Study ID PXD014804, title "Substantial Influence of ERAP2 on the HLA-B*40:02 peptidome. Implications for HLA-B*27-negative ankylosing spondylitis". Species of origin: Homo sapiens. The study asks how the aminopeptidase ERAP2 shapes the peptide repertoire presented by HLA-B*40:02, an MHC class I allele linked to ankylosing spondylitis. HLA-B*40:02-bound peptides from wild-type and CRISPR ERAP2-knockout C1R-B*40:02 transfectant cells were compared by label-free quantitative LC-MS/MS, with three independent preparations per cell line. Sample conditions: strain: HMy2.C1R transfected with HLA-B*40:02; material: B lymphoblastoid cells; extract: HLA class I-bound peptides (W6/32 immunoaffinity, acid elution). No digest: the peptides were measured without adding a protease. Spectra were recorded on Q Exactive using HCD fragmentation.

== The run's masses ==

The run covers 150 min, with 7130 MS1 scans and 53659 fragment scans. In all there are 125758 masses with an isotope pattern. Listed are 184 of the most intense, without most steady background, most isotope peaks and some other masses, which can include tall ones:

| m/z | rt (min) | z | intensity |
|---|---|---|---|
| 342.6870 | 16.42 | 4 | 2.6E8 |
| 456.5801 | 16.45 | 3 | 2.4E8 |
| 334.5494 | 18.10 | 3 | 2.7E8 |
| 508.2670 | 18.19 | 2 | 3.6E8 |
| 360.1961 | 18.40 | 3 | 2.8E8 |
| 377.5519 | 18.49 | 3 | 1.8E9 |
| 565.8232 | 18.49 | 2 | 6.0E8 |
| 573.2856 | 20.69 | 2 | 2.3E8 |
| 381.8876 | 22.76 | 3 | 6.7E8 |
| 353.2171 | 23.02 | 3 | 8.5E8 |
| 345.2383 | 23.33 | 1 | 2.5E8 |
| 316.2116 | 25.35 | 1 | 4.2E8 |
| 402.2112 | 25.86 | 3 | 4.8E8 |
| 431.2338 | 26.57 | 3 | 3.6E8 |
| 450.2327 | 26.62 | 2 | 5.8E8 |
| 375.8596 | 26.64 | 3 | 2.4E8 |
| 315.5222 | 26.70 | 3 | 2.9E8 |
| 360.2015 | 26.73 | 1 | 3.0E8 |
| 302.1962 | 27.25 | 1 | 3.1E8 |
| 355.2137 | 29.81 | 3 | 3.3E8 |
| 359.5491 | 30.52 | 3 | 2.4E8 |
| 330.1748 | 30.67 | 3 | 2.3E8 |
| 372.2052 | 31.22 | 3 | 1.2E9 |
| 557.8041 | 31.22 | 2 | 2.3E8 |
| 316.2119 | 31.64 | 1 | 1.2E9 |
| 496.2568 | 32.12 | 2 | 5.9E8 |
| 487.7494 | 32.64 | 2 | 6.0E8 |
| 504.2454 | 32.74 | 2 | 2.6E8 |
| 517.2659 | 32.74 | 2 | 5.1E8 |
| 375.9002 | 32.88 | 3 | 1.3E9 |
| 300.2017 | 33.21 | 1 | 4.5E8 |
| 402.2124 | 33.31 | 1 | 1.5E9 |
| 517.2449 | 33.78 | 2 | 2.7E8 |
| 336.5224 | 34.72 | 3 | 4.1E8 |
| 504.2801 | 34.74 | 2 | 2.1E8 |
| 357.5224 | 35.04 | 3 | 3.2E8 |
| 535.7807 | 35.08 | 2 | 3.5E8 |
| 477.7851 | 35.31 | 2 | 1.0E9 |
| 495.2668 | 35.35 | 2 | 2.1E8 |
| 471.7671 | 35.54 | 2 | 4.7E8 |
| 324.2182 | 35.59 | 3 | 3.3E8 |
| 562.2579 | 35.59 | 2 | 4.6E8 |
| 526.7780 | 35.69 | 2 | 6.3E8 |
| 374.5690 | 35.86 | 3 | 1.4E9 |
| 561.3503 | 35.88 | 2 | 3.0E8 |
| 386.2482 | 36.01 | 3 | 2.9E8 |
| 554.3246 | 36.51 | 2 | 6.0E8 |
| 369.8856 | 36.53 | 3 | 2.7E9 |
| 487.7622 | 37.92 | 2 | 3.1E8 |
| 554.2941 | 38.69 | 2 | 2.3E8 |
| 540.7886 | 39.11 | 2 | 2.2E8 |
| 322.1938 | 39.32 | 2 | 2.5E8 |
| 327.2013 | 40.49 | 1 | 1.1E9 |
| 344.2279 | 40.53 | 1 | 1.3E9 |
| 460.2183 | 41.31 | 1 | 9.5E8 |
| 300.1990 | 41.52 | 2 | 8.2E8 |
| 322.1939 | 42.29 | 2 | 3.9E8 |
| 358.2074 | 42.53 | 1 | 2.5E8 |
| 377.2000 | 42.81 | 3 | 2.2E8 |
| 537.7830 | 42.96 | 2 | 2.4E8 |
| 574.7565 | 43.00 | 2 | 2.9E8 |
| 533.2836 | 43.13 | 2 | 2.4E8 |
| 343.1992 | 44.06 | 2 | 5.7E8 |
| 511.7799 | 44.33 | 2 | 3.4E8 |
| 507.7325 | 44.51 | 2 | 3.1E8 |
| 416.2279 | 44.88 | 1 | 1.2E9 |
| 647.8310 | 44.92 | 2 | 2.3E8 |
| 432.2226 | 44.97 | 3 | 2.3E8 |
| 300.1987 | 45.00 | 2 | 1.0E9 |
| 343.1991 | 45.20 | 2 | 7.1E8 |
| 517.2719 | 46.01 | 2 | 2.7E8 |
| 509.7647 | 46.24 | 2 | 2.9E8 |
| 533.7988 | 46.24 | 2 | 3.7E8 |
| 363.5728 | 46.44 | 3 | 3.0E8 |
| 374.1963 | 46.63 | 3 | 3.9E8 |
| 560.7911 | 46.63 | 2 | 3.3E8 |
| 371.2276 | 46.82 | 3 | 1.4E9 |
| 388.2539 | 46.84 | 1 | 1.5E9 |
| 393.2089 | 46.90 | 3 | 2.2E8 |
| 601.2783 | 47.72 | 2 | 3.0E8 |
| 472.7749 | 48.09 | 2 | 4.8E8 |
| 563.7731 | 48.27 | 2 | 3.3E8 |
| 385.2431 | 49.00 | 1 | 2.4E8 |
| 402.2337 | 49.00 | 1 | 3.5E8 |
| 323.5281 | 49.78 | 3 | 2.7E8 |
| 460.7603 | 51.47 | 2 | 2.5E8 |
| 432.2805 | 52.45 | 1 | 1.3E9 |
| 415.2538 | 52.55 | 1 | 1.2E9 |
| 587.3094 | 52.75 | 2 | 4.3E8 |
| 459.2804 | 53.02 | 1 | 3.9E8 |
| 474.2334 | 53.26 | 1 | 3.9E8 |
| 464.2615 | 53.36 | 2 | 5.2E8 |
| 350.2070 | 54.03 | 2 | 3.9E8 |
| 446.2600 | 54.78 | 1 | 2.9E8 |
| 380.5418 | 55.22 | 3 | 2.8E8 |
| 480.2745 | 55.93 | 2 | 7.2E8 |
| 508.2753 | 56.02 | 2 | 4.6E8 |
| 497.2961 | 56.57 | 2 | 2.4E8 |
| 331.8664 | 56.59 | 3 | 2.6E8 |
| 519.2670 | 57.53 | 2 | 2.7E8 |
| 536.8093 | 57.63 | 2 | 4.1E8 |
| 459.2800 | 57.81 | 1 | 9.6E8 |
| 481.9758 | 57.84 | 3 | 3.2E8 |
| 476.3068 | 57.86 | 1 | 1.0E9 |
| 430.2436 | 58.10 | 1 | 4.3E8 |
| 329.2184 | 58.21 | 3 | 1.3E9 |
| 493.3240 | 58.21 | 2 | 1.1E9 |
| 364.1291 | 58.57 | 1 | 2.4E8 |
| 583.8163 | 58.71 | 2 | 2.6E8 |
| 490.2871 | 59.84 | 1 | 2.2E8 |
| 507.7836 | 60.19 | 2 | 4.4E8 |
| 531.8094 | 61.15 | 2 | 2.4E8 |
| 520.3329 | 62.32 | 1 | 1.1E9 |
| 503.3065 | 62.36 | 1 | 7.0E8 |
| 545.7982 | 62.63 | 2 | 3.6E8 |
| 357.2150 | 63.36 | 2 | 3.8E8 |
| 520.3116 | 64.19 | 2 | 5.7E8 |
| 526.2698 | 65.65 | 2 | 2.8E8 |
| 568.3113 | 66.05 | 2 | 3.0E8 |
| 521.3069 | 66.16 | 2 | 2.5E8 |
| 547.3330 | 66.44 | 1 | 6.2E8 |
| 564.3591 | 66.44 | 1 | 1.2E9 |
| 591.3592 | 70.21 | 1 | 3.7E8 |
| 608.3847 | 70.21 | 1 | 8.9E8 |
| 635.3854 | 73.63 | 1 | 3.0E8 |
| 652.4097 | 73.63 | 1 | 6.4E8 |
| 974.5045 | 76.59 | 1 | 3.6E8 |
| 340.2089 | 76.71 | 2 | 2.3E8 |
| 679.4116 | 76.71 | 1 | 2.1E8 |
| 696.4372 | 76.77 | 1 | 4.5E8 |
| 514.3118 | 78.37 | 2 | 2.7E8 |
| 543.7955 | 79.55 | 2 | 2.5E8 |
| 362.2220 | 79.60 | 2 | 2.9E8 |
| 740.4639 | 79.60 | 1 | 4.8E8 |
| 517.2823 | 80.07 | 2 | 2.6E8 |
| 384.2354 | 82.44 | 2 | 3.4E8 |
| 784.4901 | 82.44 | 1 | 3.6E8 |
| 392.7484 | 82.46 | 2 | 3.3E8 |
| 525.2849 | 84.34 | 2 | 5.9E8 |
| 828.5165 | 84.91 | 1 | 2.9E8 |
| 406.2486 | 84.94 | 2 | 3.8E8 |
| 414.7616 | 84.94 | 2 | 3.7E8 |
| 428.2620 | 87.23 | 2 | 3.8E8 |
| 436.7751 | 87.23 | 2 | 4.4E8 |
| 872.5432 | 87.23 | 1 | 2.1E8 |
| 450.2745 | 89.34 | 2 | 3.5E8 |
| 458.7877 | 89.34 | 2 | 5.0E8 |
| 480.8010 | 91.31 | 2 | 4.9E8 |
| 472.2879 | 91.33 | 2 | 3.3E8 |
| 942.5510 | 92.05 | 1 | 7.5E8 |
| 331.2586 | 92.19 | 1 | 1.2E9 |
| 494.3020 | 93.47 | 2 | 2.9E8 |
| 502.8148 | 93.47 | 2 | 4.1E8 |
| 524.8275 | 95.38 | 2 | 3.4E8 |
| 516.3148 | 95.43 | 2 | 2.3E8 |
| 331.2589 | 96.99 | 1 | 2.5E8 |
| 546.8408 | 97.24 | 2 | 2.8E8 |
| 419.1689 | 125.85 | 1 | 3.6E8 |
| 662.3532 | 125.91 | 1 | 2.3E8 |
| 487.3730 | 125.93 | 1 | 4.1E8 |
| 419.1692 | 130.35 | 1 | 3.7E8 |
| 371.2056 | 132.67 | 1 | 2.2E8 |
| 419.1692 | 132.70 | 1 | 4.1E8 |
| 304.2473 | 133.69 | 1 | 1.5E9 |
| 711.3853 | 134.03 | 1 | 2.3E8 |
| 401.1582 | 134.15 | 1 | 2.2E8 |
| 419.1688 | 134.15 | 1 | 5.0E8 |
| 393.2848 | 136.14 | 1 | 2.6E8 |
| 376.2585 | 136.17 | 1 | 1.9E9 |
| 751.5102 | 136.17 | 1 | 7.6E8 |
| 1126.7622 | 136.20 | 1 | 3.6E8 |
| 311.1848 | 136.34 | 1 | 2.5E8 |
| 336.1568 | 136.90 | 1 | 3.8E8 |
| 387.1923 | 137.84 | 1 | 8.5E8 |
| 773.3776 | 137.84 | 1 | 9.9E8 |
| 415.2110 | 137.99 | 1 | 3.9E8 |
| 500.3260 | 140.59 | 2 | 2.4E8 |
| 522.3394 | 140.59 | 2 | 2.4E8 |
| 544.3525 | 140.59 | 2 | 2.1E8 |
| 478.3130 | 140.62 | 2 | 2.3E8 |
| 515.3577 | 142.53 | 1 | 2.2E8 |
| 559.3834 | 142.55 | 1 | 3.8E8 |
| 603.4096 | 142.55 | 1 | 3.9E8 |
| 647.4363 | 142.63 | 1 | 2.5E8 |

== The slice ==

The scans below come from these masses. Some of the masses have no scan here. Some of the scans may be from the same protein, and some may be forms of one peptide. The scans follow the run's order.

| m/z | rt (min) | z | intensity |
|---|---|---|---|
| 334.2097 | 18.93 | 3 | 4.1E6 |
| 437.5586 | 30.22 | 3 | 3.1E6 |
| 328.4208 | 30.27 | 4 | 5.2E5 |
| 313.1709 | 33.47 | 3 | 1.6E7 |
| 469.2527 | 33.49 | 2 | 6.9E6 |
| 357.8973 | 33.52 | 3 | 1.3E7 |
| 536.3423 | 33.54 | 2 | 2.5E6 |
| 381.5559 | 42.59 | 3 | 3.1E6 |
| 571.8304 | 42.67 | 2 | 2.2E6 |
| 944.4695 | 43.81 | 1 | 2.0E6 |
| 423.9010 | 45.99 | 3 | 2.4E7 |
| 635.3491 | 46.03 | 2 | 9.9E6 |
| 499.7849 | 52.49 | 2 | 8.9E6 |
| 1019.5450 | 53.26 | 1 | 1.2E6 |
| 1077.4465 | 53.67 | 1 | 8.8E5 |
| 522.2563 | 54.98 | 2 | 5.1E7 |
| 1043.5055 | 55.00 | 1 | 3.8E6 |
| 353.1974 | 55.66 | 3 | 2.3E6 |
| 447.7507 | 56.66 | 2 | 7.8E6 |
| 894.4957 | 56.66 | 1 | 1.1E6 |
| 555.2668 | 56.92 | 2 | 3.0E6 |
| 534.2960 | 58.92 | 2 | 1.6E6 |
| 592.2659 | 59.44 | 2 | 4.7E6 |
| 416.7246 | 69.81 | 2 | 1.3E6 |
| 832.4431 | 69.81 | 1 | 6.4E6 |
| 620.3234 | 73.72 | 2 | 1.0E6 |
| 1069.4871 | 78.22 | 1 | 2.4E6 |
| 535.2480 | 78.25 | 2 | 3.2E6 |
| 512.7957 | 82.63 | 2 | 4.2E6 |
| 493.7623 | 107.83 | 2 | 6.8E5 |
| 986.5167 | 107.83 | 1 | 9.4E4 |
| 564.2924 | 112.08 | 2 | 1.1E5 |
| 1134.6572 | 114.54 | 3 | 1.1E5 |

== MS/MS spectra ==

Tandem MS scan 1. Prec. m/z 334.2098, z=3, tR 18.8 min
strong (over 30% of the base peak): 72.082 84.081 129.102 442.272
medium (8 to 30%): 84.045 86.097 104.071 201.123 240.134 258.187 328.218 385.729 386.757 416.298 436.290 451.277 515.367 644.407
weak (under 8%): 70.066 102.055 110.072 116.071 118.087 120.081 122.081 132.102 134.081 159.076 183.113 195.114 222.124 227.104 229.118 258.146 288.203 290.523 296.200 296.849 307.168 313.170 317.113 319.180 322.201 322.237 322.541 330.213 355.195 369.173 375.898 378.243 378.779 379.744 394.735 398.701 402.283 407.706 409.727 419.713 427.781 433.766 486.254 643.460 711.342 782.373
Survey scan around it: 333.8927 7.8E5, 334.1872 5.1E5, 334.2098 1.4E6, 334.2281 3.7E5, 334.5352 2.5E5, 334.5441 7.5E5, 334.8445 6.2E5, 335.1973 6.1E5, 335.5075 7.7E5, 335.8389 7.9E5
Top hit: VEKEVKRL - 0.99
Protein: Transcription initiation factor TFIID subunit 7 (TAF7, Q15545)
Assignments: {"Imm-V": 72.082, "Imm-E-H2O": 84.045, "Imm-K-NH3": 84.081, "Imm-L/I": 86.097, "Imm-E": 102.055, "y1": 132.102, "a2": 201.123, "b2": 229.118, "EK-H2O internal": 240.134, "EK internal": 258.146, "y4^2": 258.187, "y2": 288.203, "y6-NH3^2": 378.243, "y6^2": 386.757, "y3": 416.298, "y7-H2O^2": 442.272, "y7^2": 451.277, "b4": 486.254, "y4": 515.367, "y5": 644.407}

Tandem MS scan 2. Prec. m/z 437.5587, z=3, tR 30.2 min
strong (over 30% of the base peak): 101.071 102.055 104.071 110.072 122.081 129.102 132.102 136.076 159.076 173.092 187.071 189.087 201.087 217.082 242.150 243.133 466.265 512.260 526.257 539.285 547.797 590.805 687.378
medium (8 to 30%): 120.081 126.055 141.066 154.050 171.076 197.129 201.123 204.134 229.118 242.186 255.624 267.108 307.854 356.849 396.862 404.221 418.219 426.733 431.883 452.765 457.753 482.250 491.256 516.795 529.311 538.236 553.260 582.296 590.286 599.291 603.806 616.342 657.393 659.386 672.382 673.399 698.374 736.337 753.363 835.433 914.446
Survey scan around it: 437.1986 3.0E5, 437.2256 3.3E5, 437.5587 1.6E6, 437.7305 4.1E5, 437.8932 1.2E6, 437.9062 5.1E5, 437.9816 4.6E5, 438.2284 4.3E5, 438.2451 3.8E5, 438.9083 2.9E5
Top hit: SEYHRIQHQL - 0.99
Protein: DNA polymerase epsilon catalytic subunit A (POLE, Q07864)
Assignments: {"Imm-Q": 101.071, "Imm-E": 102.055, "Imm-H": 110.072, "y1": 132.102, "Imm-Y": 136.076, "a2": 189.087, "b2": 217.082, "y2-H2O": 242.150, "y2-NH3": 243.133, "precursor-NH3^3": 431.883, "y7-NH3^2": 457.753, "y7^2": 466.265, "b8^2": 526.257, "y8-NH3^2": 539.285, "y8^2": 547.797, "b9^2": 590.286, "y9-NH3^2": 603.806, "b7": 914.446}

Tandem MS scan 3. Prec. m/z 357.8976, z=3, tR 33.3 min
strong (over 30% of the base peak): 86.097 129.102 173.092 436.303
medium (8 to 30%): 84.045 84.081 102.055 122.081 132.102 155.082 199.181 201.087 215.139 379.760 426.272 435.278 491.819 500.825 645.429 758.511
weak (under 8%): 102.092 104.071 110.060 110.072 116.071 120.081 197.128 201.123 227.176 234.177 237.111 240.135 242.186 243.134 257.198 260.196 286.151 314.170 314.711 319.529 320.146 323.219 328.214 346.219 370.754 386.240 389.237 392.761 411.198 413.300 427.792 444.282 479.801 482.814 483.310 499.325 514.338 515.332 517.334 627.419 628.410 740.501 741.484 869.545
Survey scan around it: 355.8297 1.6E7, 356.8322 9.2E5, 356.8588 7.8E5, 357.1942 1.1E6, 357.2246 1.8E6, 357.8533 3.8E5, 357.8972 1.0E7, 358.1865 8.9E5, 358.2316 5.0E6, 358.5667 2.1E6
Top hit: AELLKKEKI - 0.99
Protein: Transketolase (TKT, P29401)
Assignments: {"Imm-E-H2O": 84.045, "Imm-K-NH3": 84.081, "Imm-L/I": 86.097, "Imm-E": 102.055, "y1": 132.102, "a2": 173.092, "LL-CO internal": 199.181, "b2": 201.087, "EL-CO internal": 215.139, "LL internal": 227.176, "y2-H2O": 242.186, "EL internal": 243.134, "KK internal": 257.198, "y2": 260.196, "b3": 314.170, "y5^2": 323.219, "y6-H2O^2": 370.754, "y6^2": 379.760, "KKE internal": 386.240, "y3": 389.237, "y7-NH3^2": 427.792, "y7^2": 436.303, "y8-H2O^2": 491.819, "y4-H2O": 499.325, "y8^2": 500.825, "KKEK internal": 514.338, "y4": 517.334, "y5-H2O": 627.419, "y5": 645.429, "y6-H2O": 740.501, "y6-NH3": 741.484, "y6": 758.511}

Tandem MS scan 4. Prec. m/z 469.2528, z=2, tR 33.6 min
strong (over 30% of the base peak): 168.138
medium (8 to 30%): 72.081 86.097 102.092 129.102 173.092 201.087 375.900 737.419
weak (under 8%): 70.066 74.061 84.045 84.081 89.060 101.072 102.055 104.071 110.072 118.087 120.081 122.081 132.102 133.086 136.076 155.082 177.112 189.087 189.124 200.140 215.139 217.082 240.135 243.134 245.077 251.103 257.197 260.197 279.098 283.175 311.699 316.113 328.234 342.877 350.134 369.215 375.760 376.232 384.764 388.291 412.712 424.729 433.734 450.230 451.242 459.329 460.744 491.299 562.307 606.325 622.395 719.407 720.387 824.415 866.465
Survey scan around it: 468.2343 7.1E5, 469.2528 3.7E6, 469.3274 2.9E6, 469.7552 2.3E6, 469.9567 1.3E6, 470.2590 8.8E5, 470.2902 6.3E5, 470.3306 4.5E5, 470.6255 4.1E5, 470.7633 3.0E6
Top hit: AEDYAKKL - 0.99
Protein: 6-phosphogluconolactonase (PGLS, O95336)
Assignments: {"Imm-E-H2O": 84.045, "Imm-K-NH3": 84.081, "Imm-L/I": 86.097, "Imm-E": 102.055, "y1": 132.102, "Imm-Y": 136.076, "a2": 173.092, "b2": 201.087, "y2": 260.197, "y5^2": 311.699, "b3": 316.113, "AKK internal": 328.234, "DYA internal": 350.134, "y6^2": 369.215, "y3": 388.291, "y7-H2O^2": 424.729, "y7^2": 433.734, "y4": 459.329, "precursor-NH3^2": 460.744, "YAKK internal": 491.299, "y5": 622.395, "y6-H2O": 719.407, "y6-NH3": 720.387, "y6": 737.419, "y7": 866.465}

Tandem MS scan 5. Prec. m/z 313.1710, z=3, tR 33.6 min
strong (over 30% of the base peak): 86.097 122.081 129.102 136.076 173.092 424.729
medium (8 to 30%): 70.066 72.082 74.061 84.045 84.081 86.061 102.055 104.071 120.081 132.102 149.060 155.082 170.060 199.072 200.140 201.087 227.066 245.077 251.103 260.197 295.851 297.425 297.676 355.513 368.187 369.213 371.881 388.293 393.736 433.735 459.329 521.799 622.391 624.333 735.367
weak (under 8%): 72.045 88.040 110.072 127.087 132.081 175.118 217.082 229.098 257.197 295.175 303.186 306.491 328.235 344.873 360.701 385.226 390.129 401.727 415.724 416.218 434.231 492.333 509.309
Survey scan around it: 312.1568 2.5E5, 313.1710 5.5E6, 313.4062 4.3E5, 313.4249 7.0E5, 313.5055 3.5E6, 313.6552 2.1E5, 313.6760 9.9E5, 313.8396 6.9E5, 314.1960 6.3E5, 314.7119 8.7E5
The same neutral mass as scan 4, in a different charge state and at about the same time. Recurring here: scan 4's b2, y1, y2, y3, y4, y5, y6^2 and y7^2.
Top hit: AEDYAKKL - 0.99
Protein: 6-phosphogluconolactonase (PGLS, O95336)
Assignments: {"Imm-E-H2O": 84.045, "Imm-K-NH3": 84.081, "Imm-L/I": 86.097, "Imm-D": 88.040, "Imm-E": 102.055, "y1": 132.102, "Imm-Y": 136.076, "a2": 173.092, "b2": 201.087, "y2": 260.197, "y5-NH3^2": 303.186, "AKK internal": 328.235, "y6-NH3^2": 360.701, "y6^2": 369.213, "y3": 388.293, "y7-H2O^2": 424.729, "y7^2": 433.735, "y4": 459.329, "y5": 622.391}

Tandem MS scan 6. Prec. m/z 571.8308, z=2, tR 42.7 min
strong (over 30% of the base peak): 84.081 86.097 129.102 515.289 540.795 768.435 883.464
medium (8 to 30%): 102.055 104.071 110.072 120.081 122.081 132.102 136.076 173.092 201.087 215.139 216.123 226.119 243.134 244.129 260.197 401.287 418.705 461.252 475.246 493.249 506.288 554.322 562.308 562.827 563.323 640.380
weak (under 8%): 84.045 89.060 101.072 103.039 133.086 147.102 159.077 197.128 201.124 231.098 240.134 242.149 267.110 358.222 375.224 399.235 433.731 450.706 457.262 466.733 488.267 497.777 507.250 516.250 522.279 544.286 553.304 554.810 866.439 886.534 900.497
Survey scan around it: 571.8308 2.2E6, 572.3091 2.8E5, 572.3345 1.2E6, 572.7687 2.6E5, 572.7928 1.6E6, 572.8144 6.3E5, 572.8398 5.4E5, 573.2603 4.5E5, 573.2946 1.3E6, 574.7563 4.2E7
Top hit: LERQLQDKL - 0.99
Protein: Transcription initiation factor TFIID subunit 7 (TAF7, Q15545)
Assignments: {"Imm-E-H2O": 84.045, "Imm-K-NH3": 84.081, "Imm-L/I": 86.097, "Imm-Q": 101.072, "Imm-E": 102.055, "y1": 132.102, "a2": 215.139, "b2": 243.134, "y2": 260.197, "y3": 375.224, "b3": 399.235, "b8^2": 506.288, "y8^2": 515.289, "precursor-H2O^2": 562.827, "precursor-NH3^2": 563.323, "b5": 640.380, "b6": 768.435, "b7-NH3": 866.439, "b7": 883.464}

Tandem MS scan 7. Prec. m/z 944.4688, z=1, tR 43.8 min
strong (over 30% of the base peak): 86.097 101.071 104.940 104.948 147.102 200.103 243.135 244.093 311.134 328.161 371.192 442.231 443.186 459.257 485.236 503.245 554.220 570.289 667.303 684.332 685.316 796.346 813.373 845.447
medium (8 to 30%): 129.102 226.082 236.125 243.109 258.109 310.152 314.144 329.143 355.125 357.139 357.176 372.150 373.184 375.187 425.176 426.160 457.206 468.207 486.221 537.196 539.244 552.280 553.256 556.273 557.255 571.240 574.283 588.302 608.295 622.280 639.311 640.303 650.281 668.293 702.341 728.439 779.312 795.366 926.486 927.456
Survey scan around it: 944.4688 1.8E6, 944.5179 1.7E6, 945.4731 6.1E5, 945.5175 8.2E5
Top hit: LEQAQNEL - 0.99
Protein: Pre-mRNA-splicing regulator WTAP (WTAP, Q15007)
Assignments: {"Imm-L/I": 86.097, "Imm-Q": 101.071, "QA internal": 200.103, "NE-H2O internal": 226.082, "QN internal": 243.109, "b2": 243.135, "NE internal": 244.093, "EQ internal": 258.109, "EQA-H2O internal": 311.134, "AQN internal": 314.144, "QAQ internal": 328.161, "EQA internal": 329.143, "y3-H2O": 357.176, "b3": 371.192, "QNE internal": 372.150, "y3": 375.187, "b4": 442.231, "AQNE internal": 443.186, "EQAQ internal": 457.206, "y4-H2O": 485.236, "y4-NH3": 486.221, "y4": 503.245, "b5-H2O": 552.280, "b5-NH3": 553.256, "y5-H2O": 556.273, "y5-NH3": 557.255, "b5": 570.289, "y5": 574.283, "b6-NH3": 667.303, "b6": 684.332, "y6-NH3": 685.316, "y6": 702.341, "b7-H2O": 795.366, "b7-NH3": 796.346, "b7": 813.373}

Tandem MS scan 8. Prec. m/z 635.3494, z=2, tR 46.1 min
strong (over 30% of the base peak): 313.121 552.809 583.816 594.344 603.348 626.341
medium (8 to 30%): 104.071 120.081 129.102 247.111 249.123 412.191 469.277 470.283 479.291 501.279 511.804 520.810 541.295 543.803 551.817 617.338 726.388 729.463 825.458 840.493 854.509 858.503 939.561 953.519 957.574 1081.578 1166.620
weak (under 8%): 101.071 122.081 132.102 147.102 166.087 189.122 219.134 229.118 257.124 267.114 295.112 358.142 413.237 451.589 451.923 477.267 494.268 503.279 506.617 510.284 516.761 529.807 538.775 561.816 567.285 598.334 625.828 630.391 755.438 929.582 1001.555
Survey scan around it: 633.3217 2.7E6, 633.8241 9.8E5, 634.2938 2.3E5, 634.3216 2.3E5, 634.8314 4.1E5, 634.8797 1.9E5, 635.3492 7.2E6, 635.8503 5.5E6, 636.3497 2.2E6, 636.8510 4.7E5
Top hit: RELAQQVQQVA - 0.95
Protein: Probable ATP-dependent RNA helicase DDX5 (DDX5, P17844) (or a close relative)
Assignments: {"Imm-Q": 101.071, "y2": 189.122, "b7^2": 413.237, "b8^2": 477.267, "b9^2": 541.295, "b5": 598.334, "precursor-H2O^2": 626.341, "b6": 726.388, "b7": 825.458, "b8": 953.519, "b9": 1081.578}

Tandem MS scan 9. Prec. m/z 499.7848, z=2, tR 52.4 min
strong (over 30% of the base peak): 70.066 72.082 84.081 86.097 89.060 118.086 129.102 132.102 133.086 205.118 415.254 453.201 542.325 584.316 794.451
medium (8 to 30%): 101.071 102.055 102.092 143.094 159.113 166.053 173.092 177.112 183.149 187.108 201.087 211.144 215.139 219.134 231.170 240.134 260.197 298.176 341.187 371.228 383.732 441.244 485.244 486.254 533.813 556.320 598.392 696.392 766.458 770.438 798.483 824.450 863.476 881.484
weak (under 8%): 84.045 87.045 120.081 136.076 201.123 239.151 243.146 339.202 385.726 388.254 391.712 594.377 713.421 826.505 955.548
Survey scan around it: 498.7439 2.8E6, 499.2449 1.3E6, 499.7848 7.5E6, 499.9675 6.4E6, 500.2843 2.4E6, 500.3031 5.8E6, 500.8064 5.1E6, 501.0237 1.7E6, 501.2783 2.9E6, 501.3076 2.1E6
Top hit: AEQRVPLSV - 0.99
Protein: RanBP-type and C3HC4-type zinc finger-containing protein 1 (RBCK1, Q9BYM8)
Assignments: {"Imm-P": 70.066, "Imm-V": 72.082, "Imm-E-H2O": 84.045, "Imm-L/I": 86.097, "Imm-Q": 101.071, "Imm-E": 102.055, "y1": 118.086, "a2": 173.092, "y2-H2O": 187.108, "b2": 201.087, "y2": 205.118, "PLS internal": 298.176, "b6^2": 341.187, "y4": 415.254, "b8^2": 441.244, "b4": 485.244, "a5": 556.320, "b5": 584.316, "a7": 766.458, "b7": 794.451, "y7": 798.483, "b8-H2O": 863.476, "b8": 881.484}

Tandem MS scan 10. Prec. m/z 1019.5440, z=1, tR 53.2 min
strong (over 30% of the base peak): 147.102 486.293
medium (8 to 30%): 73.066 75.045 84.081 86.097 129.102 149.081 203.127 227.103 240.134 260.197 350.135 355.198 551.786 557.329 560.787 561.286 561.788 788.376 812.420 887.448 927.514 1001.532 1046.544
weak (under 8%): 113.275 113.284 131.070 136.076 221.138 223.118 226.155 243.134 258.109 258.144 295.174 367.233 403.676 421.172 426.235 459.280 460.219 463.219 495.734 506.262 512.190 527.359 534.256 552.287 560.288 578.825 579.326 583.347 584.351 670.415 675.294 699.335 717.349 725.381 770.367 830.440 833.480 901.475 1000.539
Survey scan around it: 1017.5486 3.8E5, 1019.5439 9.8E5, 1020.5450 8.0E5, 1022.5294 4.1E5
Top hit: GEYIAPEKI - 0.99
Protein: Long-chain-fatty-acid--CoA ligase 5 (ACSL5, Q9ULC5) (or a close relative)
Assignments: {"Imm-K-NH3": 84.081, "Imm-L/I": 86.097, "Imm-Y": 136.076, "y2": 260.197, "b3": 350.135, "PEK internal": 355.198, "APEK internal": 426.235, "b4": 463.219, "y4": 486.293, "a5": 506.262, "b5": 534.256, "y5": 557.329, "y6": 670.415, "y7": 833.480, "precursor-H2O": 1001.532}

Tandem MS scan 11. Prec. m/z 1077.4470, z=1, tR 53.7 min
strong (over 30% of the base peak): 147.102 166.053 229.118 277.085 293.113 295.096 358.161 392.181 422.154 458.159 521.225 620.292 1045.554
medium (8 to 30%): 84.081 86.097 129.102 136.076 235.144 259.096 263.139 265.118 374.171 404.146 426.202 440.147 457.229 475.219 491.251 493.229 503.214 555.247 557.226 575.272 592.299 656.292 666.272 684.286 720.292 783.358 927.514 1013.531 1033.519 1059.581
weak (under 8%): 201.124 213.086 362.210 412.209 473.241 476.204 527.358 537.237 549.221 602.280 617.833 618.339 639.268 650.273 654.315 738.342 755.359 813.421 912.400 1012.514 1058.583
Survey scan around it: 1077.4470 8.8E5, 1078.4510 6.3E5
Top hit: VEEYVYEM[Oxidation] - 0.99
Protein: Heat shock 70 kDa protein 4 (HSPA4, P34932)
Assignments: {"Imm-Y": 136.076, "y1": 166.053, "a2": 201.124, "b2": 229.118, "YV-CO internal": 235.144, "YV internal": 263.139, "EY-CO internal": 265.118, "y2-H2O": 277.085, "EY internal": 293.113, "y2": 295.096, "b3": 358.161, "EYV-H2O internal": 374.171, "EYV internal": 392.181, "EEY-H2O internal": 404.146, "EEY internal": 422.154, "YVY internal": 426.202, "y3-H2O": 440.147, "y3": 458.159, "a4": 493.229, "b4-H2O": 503.214, "b4": 521.225, "EYVY internal": 555.247, "y4": 557.226, "a5": 592.299, "b5-H2O": 602.280, "b5": 620.292, "y5-CH4SO": 656.292, "y5": 720.292, "a6": 755.359, "b6": 783.358, "b7": 912.400}

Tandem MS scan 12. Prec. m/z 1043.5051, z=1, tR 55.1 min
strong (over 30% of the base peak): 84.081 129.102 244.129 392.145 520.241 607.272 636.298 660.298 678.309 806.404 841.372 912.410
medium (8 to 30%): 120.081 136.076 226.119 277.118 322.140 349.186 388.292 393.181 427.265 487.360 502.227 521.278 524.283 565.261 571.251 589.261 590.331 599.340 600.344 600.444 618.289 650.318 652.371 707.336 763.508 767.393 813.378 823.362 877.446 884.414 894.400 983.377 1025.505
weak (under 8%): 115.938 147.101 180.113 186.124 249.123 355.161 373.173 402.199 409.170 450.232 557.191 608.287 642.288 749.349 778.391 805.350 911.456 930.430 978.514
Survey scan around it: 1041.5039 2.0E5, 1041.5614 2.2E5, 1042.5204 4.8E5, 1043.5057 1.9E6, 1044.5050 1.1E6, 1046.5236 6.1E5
Top hit: FEDKSAYAL - 0.99
Protein: Inosine triphosphate pyrophosphatase (ITPA, Q9BY32)
Assignments: {"Imm-K-NH3": 84.081, "Imm-F": 120.081, "Imm-Y": 136.076, "DK internal": 244.129, "a2": 249.123, "b2": 277.118, "SAY internal": 322.140, "EDK-H2O internal": 355.161, "EDK internal": 373.173, "b3": 392.145, "DKSA internal": 402.199, "KSAY internal": 450.232, "b4-H2O": 502.227, "b4": 520.241, "b5-H2O": 589.261, "b5": 607.272, "a6": 650.318, "y6": 652.371, "b6-H2O": 660.298, "b6": 678.309, "y7": 767.393, "a7": 813.378, "b7-H2O": 823.362, "b7": 841.372, "a8": 884.414, "b8-H2O": 894.400, "b8": 912.410}

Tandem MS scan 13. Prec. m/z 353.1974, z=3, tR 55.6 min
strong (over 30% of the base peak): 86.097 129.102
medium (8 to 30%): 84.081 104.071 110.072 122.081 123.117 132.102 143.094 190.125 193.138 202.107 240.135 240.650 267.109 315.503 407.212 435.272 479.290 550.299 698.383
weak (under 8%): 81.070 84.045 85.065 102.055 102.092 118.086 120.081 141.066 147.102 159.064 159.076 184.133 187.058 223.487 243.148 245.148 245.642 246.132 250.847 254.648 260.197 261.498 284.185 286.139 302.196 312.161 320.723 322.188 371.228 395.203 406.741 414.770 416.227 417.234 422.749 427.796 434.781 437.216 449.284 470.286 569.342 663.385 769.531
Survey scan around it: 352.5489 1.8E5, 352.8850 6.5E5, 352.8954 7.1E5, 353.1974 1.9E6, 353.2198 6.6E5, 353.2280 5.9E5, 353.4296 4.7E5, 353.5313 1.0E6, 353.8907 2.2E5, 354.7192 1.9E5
Top hit: HEKLDFRL - 0.99
Protein: AP-3 complex subunit delta-1 (AP3D1, O14617)
Assignments: {"Imm-E-H2O": 84.045, "Imm-K-NH3": 84.081, "Imm-L/I": 86.097, "Imm-E": 102.055, "Imm-H": 110.072, "Imm-F": 120.081, "y1": 132.102, "b4-H2O^2": 245.642, "b4-NH3^2": 246.132, "b4^2": 254.648, "b2": 267.109, "b5^2": 312.161, "EKL internal": 371.228, "b3": 395.203, "y3": 435.272, "y4": 550.299, "y5": 663.385}

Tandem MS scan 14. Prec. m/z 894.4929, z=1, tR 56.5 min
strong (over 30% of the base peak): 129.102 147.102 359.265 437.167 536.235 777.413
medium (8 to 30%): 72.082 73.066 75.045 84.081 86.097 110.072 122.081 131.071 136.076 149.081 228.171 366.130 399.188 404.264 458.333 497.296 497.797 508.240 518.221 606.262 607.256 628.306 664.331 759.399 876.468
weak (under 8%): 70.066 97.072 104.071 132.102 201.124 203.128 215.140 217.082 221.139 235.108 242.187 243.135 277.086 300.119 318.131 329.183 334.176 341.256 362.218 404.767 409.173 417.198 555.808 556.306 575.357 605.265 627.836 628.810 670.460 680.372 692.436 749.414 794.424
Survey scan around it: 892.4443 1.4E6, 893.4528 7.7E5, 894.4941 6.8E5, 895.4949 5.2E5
Top hit: SDYAVKIV - 0.99
Protein: Protein arginine N-methyltransferase 1 (PRMT1, Q99873)
Assignments: {"Imm-V": 72.082, "Imm-K-NH3": 84.081, "Imm-L/I": 86.097, "Imm-Y": 136.076, "VK internal": 228.171, "YA internal": 235.108, "KI internal": 242.187, "YAV internal": 334.176, "y3-H2O": 341.256, "y3": 359.265, "b3": 366.130, "a4": 409.173, "b4": 437.167, "y4": 458.333, "a5": 508.240, "b5-H2O": 518.221, "b5": 536.235, "b6": 664.331, "y6": 692.436, "b7-H2O": 759.399, "b7": 777.413}

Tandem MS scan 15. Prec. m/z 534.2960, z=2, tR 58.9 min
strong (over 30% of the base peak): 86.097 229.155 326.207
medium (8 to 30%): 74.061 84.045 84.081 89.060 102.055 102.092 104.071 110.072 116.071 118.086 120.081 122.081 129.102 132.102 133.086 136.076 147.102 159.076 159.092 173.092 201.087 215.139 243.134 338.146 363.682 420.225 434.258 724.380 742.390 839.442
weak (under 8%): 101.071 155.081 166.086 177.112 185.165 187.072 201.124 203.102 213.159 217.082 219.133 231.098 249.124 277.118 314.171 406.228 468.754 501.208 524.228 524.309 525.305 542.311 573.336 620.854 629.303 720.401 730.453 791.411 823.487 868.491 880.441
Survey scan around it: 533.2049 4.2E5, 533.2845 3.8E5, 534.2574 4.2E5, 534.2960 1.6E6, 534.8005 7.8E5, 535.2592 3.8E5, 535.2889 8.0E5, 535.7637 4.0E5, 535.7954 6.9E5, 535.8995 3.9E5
Top hit: AEHYKIPPL - 0.99
Protein: Transcriptional adapter 3 (TADA3, O75528)
Assignments: {"Imm-E-H2O": 84.045, "Imm-K-NH3": 84.081, "Imm-L/I": 86.097, "Imm-E": 102.055, "Imm-H": 110.072, "y1": 132.102, "Imm-Y": 136.076, "a2": 173.092, "b2": 201.087, "y2": 229.155, "y3": 326.207, "b3": 338.146, "b7^2": 420.225, "y7^2": 434.258, "b8^2": 468.754, "b4": 501.208, "HYKI internal": 542.311, "b5": 629.303, "b6-H2O": 724.380, "y6": 730.453, "b6": 742.390, "b7": 839.442}

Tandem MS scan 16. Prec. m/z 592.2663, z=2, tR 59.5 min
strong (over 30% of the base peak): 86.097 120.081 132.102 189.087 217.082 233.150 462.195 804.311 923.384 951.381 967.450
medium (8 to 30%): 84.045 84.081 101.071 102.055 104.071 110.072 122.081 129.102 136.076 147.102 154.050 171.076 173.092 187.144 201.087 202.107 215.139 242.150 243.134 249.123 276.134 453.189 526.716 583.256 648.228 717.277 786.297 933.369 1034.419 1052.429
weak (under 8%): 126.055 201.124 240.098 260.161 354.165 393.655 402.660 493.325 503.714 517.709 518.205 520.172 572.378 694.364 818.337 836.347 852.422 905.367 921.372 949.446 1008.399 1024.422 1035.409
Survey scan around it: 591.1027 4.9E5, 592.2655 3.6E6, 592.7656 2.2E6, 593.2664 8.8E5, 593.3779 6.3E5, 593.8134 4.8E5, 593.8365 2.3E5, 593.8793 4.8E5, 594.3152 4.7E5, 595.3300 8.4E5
Top hit: SEDDRNSFTL - 0.99
Protein: Heat shock 70 kDa protein 4 (HSPA4, P34932)
Assignments: {"Imm-E-H2O": 84.045, "Imm-L/I": 86.097, "Imm-E": 102.055, "Imm-F": 120.081, "y1": 132.102, "a2": 189.087, "y2-H2O": 215.139, "b2": 217.082, "y2": 233.150, "FT internal": 249.123, "b7-H2O^2": 393.655, "b7^2": 402.660, "b9-H2O^2": 517.709, "b9-NH3^2": 518.205, "b9^2": 526.716, "precursor-H2O^2": 583.256, "b6": 717.277, "b7-H2O": 786.297, "b7": 804.311, "y7": 852.422, "a8": 923.384, "b8-H2O": 933.369, "y8-H2O": 949.446, "b8": 951.381, "y8": 967.450, "b9-H2O": 1034.419, "b9-NH3": 1035.409, "b9": 1052.429}

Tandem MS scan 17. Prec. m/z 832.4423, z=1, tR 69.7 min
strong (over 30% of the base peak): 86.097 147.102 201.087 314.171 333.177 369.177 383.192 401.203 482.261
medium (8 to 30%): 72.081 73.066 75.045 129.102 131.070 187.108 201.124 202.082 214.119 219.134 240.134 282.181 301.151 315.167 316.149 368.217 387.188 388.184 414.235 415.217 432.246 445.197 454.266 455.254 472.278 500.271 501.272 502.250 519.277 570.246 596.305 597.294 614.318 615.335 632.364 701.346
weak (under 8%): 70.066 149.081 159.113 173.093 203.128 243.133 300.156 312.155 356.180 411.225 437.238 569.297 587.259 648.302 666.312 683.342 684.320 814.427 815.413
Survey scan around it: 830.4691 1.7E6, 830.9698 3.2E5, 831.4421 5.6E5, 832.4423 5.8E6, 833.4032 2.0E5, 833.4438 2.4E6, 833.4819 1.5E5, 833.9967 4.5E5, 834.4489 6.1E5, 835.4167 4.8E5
Top hit: LEASVNSL - 0.99
Protein: Inactive polypeptide N-acetylgalactosaminyltransferase-like protein 5 (GALNTL5, Q7Z4T8)
Assignments: {"Imm-V": 72.081, "Imm-L/I": 86.097, "SV-CO internal": 159.113, "EA-CO internal": 173.093, "SV internal": 187.108, "EA internal": 201.087, "y2-H2O": 201.124, "NS internal": 202.082, "VN internal": 214.119, "y2": 219.134, "b2": 243.133, "SVN internal": 301.151, "b3": 314.171, "y3-H2O": 315.167, "y3": 333.177, "b4-H2O": 383.192, "EASV internal": 387.188, "SVNS internal": 388.184, "b4": 401.203, "y4-H2O": 414.235, "y4-NH3": 415.217, "y4": 432.246, "a5": 472.278, "b5-H2O": 482.261, "b5": 500.271, "y5-H2O": 501.272, "y5-NH3": 502.250, "y5": 519.277, "b6-H2O": 596.305, "b6": 614.318, "b7-H2O": 683.342, "b7-NH3": 684.320, "b7": 701.346, "precursor-H2O": 814.427, "precursor-NH3": 815.413}

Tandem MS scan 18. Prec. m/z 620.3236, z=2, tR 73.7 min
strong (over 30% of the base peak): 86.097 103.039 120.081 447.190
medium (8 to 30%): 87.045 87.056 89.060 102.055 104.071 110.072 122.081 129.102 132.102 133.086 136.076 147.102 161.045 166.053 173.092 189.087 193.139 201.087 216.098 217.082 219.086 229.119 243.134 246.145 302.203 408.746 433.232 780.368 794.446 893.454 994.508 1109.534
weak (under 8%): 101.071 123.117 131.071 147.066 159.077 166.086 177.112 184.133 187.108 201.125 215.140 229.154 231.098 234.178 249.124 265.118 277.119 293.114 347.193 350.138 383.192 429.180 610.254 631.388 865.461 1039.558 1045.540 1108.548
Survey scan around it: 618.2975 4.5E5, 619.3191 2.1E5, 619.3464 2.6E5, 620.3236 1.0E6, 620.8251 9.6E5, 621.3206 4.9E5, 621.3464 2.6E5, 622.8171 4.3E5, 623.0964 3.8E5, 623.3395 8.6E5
Top hit: AEM[Oxidation]LRYITNL - 0.99
Protein: Testis-specific Y-encoded-like protein 1 (TSPYL1, Q9H0U9)
Assignments: {"Imm-L/I": 86.097, "Imm-N": 87.056, "Imm-E": 102.055, "y1": 132.102, "Imm-Y": 136.076, "a2": 173.092, "b2": 201.087, "y2-NH3": 229.119, "y2": 246.145, "y3": 347.193, "b6": 780.368, "a7": 865.461, "b7": 893.454, "b8": 994.508, "y8": 1039.558, "b9": 1108.548}

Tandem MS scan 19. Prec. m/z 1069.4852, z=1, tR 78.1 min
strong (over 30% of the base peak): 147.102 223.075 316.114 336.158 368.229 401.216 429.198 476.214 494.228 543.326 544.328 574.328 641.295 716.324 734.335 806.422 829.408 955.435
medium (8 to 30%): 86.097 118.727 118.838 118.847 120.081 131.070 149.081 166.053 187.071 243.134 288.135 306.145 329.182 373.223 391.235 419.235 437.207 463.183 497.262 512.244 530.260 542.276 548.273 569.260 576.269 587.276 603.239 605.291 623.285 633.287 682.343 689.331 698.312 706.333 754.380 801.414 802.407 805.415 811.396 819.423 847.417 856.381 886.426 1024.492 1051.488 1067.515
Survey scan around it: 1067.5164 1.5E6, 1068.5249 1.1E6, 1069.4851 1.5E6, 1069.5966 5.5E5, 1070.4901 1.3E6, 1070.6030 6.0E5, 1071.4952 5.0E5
Top hit: GEEIFGTIGM[Oxidation] - 0.99
Protein: Protein arginine N-methyltransferase 1 (PRMT1, Q99873)
Assignments: {"Imm-L/I": 86.097, "Imm-F": 120.081, "y1": 166.053, "b2": 187.071, "y2": 223.075, "EI internal": 243.134, "FGT-H2O internal": 288.135, "FGT internal": 306.145, "b3": 316.114, "GTIG internal": 329.182, "y3": 336.158, "b4": 429.198, "y4": 437.207, "y5-H2O": 476.214, "y5": 494.228, "a5": 548.273, "b5": 576.269, "a6": 605.291, "y6-H2O": 623.285, "b6": 633.287, "y6": 641.295, "b7-H2O": 716.324, "b7": 734.335, "y7": 754.380, "a8": 819.423, "b8-H2O": 829.408, "b8": 847.417, "b9-H2O": 886.426}

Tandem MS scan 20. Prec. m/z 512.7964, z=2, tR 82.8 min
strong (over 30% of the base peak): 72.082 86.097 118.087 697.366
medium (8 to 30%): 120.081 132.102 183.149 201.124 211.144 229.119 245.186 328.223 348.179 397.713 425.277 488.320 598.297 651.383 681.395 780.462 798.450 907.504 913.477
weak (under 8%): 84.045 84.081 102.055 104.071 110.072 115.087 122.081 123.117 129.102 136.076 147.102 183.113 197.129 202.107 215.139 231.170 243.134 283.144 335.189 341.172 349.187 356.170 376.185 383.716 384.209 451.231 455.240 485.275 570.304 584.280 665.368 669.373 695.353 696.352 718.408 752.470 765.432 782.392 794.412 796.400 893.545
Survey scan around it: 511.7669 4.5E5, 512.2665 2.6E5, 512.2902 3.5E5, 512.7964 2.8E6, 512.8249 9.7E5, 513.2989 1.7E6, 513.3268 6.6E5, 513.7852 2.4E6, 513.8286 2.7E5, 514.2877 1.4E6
Top hit: LEAHFVPLV - 0.99
Protein: Serine/threonine-protein phosphatase 2A 65 kDa regulatory subunit A alpha isoform (PPP2R1A, P30153)
Assignments: {"Imm-V": 72.082, "Imm-E-H2O": 84.045, "Imm-L/I": 86.097, "Imm-E": 102.055, "Imm-H": 110.072, "y1": 118.087, "Imm-F": 120.081, "PL-CO internal": 183.149, "VP internal": 197.129, "PL internal": 211.144, "a2": 215.139, "y2": 231.170, "b2": 243.134, "y3": 328.223, "b6^2": 349.187, "AHF internal": 356.170, "b7^2": 397.713, "b4": 451.231, "AHFV internal": 455.240, "a5": 570.304, "b5": 598.297, "a6": 669.373, "b6": 697.366, "b7": 794.412, "b8": 907.504}

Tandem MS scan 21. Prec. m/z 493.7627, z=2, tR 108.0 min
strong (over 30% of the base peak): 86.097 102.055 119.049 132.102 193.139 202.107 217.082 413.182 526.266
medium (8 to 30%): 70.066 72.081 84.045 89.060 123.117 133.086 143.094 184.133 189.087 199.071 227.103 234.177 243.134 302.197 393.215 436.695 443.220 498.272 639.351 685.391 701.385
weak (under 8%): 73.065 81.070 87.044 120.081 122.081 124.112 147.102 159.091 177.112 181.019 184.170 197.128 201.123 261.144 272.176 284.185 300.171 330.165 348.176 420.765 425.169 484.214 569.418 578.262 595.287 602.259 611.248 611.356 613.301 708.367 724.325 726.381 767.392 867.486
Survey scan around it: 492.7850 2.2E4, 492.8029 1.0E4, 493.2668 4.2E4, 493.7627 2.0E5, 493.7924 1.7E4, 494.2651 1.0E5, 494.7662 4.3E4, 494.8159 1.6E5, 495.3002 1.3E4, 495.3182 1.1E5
Top hit: PEWIISEL - 0.99
Protein: Long-chain-fatty-acid--CoA ligase 5 (ACSL5, Q9ULC5)
Assignments: {"Imm-P": 70.066, "Imm-E-H2O": 84.045, "Imm-L/I": 86.097, "Imm-E": 102.055, "y1": 132.102, "Imm-W": 159.091, "SE-CO internal": 189.087, "SE-H2O internal": 199.071, "IS internal": 201.123, "SE internal": 217.082, "b2": 227.103, "y2-H2O": 243.134, "y2": 261.144, "WI-CO internal": 272.176, "WI internal": 300.171, "y3-H2O": 330.165, "y3": 348.176, "b3": 413.182, "a4": 498.272, "b4": 526.266, "a5": 611.356, "b5": 639.351, "b6-H2O": 708.367, "b6": 726.381}

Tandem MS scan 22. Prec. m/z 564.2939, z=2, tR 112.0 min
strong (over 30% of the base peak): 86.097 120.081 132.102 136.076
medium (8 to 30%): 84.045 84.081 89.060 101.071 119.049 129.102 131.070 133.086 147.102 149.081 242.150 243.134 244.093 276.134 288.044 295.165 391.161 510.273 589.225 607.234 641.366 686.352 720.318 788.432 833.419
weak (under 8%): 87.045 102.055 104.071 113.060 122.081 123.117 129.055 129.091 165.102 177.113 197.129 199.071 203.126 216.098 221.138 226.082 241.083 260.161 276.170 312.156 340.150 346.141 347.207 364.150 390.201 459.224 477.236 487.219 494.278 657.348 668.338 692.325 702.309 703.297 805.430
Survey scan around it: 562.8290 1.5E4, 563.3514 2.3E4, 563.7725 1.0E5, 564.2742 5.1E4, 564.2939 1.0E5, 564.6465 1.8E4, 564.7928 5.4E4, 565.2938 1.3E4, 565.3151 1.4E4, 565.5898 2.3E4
Top hit: [Gln->pyro-Glu]-QEVFKAFYL - 0.99
Protein: Cullin-4A (CUL4A, Q13619)
Assignments: {"a1": 84.045, "Imm-K-NH3": 84.081, "Imm-L/I": 86.097, "Imm-Q": 101.071, "Imm-E": 102.055, "Imm-F": 120.081, "y1": 132.102, "Imm-Y": 136.076, "b2": 241.083, "FK internal": 276.170, "y2": 295.165, "a3": 312.156, "b3": 340.150, "FKA internal": 347.207, "a4": 459.224, "b4": 487.219, "FKAF internal": 494.278, "KAFY internal": 510.273, "y5": 641.366, "b6-H2O": 668.338, "b6": 686.352, "y6": 788.432, "a7": 805.430, "b7": 833.419}

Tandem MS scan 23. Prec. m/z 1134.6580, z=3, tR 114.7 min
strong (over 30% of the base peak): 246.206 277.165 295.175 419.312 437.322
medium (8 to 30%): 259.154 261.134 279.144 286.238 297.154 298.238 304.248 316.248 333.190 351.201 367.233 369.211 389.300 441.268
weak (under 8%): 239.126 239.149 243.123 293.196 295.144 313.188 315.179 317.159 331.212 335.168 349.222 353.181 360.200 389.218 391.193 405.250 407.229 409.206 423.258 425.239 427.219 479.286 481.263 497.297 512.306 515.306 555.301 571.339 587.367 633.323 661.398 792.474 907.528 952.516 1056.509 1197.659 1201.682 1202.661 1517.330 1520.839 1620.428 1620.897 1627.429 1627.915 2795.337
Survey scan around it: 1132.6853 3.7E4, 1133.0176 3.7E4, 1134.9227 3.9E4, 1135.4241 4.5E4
Top hit: no peptide assigned

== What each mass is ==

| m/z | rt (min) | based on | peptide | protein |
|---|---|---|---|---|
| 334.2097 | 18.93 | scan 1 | VEKEVKRL | TAF7 |
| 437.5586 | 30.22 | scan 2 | SEYHRIQHQL | POLE |
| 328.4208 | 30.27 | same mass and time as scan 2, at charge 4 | SEYHRIQHQL | POLE |
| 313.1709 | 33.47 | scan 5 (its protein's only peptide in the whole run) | AEDYAKKL | PGLS (rests on one peptide) |
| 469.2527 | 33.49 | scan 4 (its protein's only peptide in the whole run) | AEDYAKKL | PGLS (rests on one peptide) |
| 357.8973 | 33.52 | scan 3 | AELLKKEKI | TKT |
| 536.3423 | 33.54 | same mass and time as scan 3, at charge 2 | AELLKKEKI | TKT |
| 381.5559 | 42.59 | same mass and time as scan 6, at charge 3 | LERQLQDKL | TAF7 |
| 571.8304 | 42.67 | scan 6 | LERQLQDKL | TAF7 |
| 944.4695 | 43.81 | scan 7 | LEQAQNEL | WTAP |
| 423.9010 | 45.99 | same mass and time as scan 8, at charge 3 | RELAQQVQQVA | DDX5 (or a close relative) |
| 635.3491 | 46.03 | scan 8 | RELAQQVQQVA | DDX5 (or a close relative) |
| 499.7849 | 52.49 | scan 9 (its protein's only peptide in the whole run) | AEQRVPLSV | RBCK1 (rests on one peptide) |
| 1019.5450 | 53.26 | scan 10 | GEYIAPEKI | ACSL5 (or a close relative) |
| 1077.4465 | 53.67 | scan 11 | VEEYVYEM[Oxidation] | HSPA4 |
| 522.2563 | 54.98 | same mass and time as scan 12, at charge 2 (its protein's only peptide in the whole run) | FEDKSAYAL | ITPA (rests on one peptide) |
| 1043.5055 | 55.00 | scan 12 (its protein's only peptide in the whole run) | FEDKSAYAL | ITPA (rests on one peptide) |
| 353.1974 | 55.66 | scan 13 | HEKLDFRL | AP3D1 |
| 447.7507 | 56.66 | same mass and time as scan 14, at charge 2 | SDYAVKIV | PRMT1 |
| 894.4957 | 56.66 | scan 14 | SDYAVKIV | PRMT1 |
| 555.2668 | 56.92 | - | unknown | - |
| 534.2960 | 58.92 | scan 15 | AEHYKIPPL | TADA3 |
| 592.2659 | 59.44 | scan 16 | SEDDRNSFTL | HSPA4 |
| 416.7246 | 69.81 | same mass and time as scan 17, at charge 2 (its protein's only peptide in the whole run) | LEASVNSL | GALNTL5 (rests on one peptide) |
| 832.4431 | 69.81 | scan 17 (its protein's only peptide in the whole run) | LEASVNSL | GALNTL5 (rests on one peptide) |
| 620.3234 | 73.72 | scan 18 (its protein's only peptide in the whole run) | AEM[Oxidation]LRYITNL | TSPYL1 (rests on one peptide) |
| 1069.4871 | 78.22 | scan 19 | GEEIFGTIGM[Oxidation] | PRMT1 |
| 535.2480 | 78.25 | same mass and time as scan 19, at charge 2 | GEEIFGTIGM[Oxidation] | PRMT1 |
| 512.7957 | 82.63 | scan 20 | LEAHFVPLV | PPP2R1A |
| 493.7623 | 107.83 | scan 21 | PEWIISEL | ACSL5 |
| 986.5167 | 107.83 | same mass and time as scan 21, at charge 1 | PEWIISEL | ACSL5 |
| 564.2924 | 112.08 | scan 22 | [Gln->pyro-Glu]-QEVFKAFYL | CUL4A |
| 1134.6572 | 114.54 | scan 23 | unknown | - |

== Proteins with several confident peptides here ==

- Scans 1 and 6: 2 peptides of Transcription initiation factor TFIID subunit 7 (TAF7, Q15545). These scans cover residues 162-169 and 253-261 of its 349 residues.
- Scans 10 and 21: 2 peptides of Long-chain-fatty-acid--CoA ligase 5 (ACSL5, Q9ULC5). These scans cover residues 143-150 and 550-558 of its 683 residues. 1 of the peptides could also come from a close relative.
- Scans 11 and 16: 2 peptides of Heat shock 70 kDa protein 4 (HSPA4, P34932). These scans cover residues 621-628 and 641-650 of its 840 residues.
- Scans 14 and 19: 2 peptides of Protein arginine N-methyltransferase 1 (PRMT1, Q99873). These scans cover residues 123-130 and 328-337 of its 371 residues.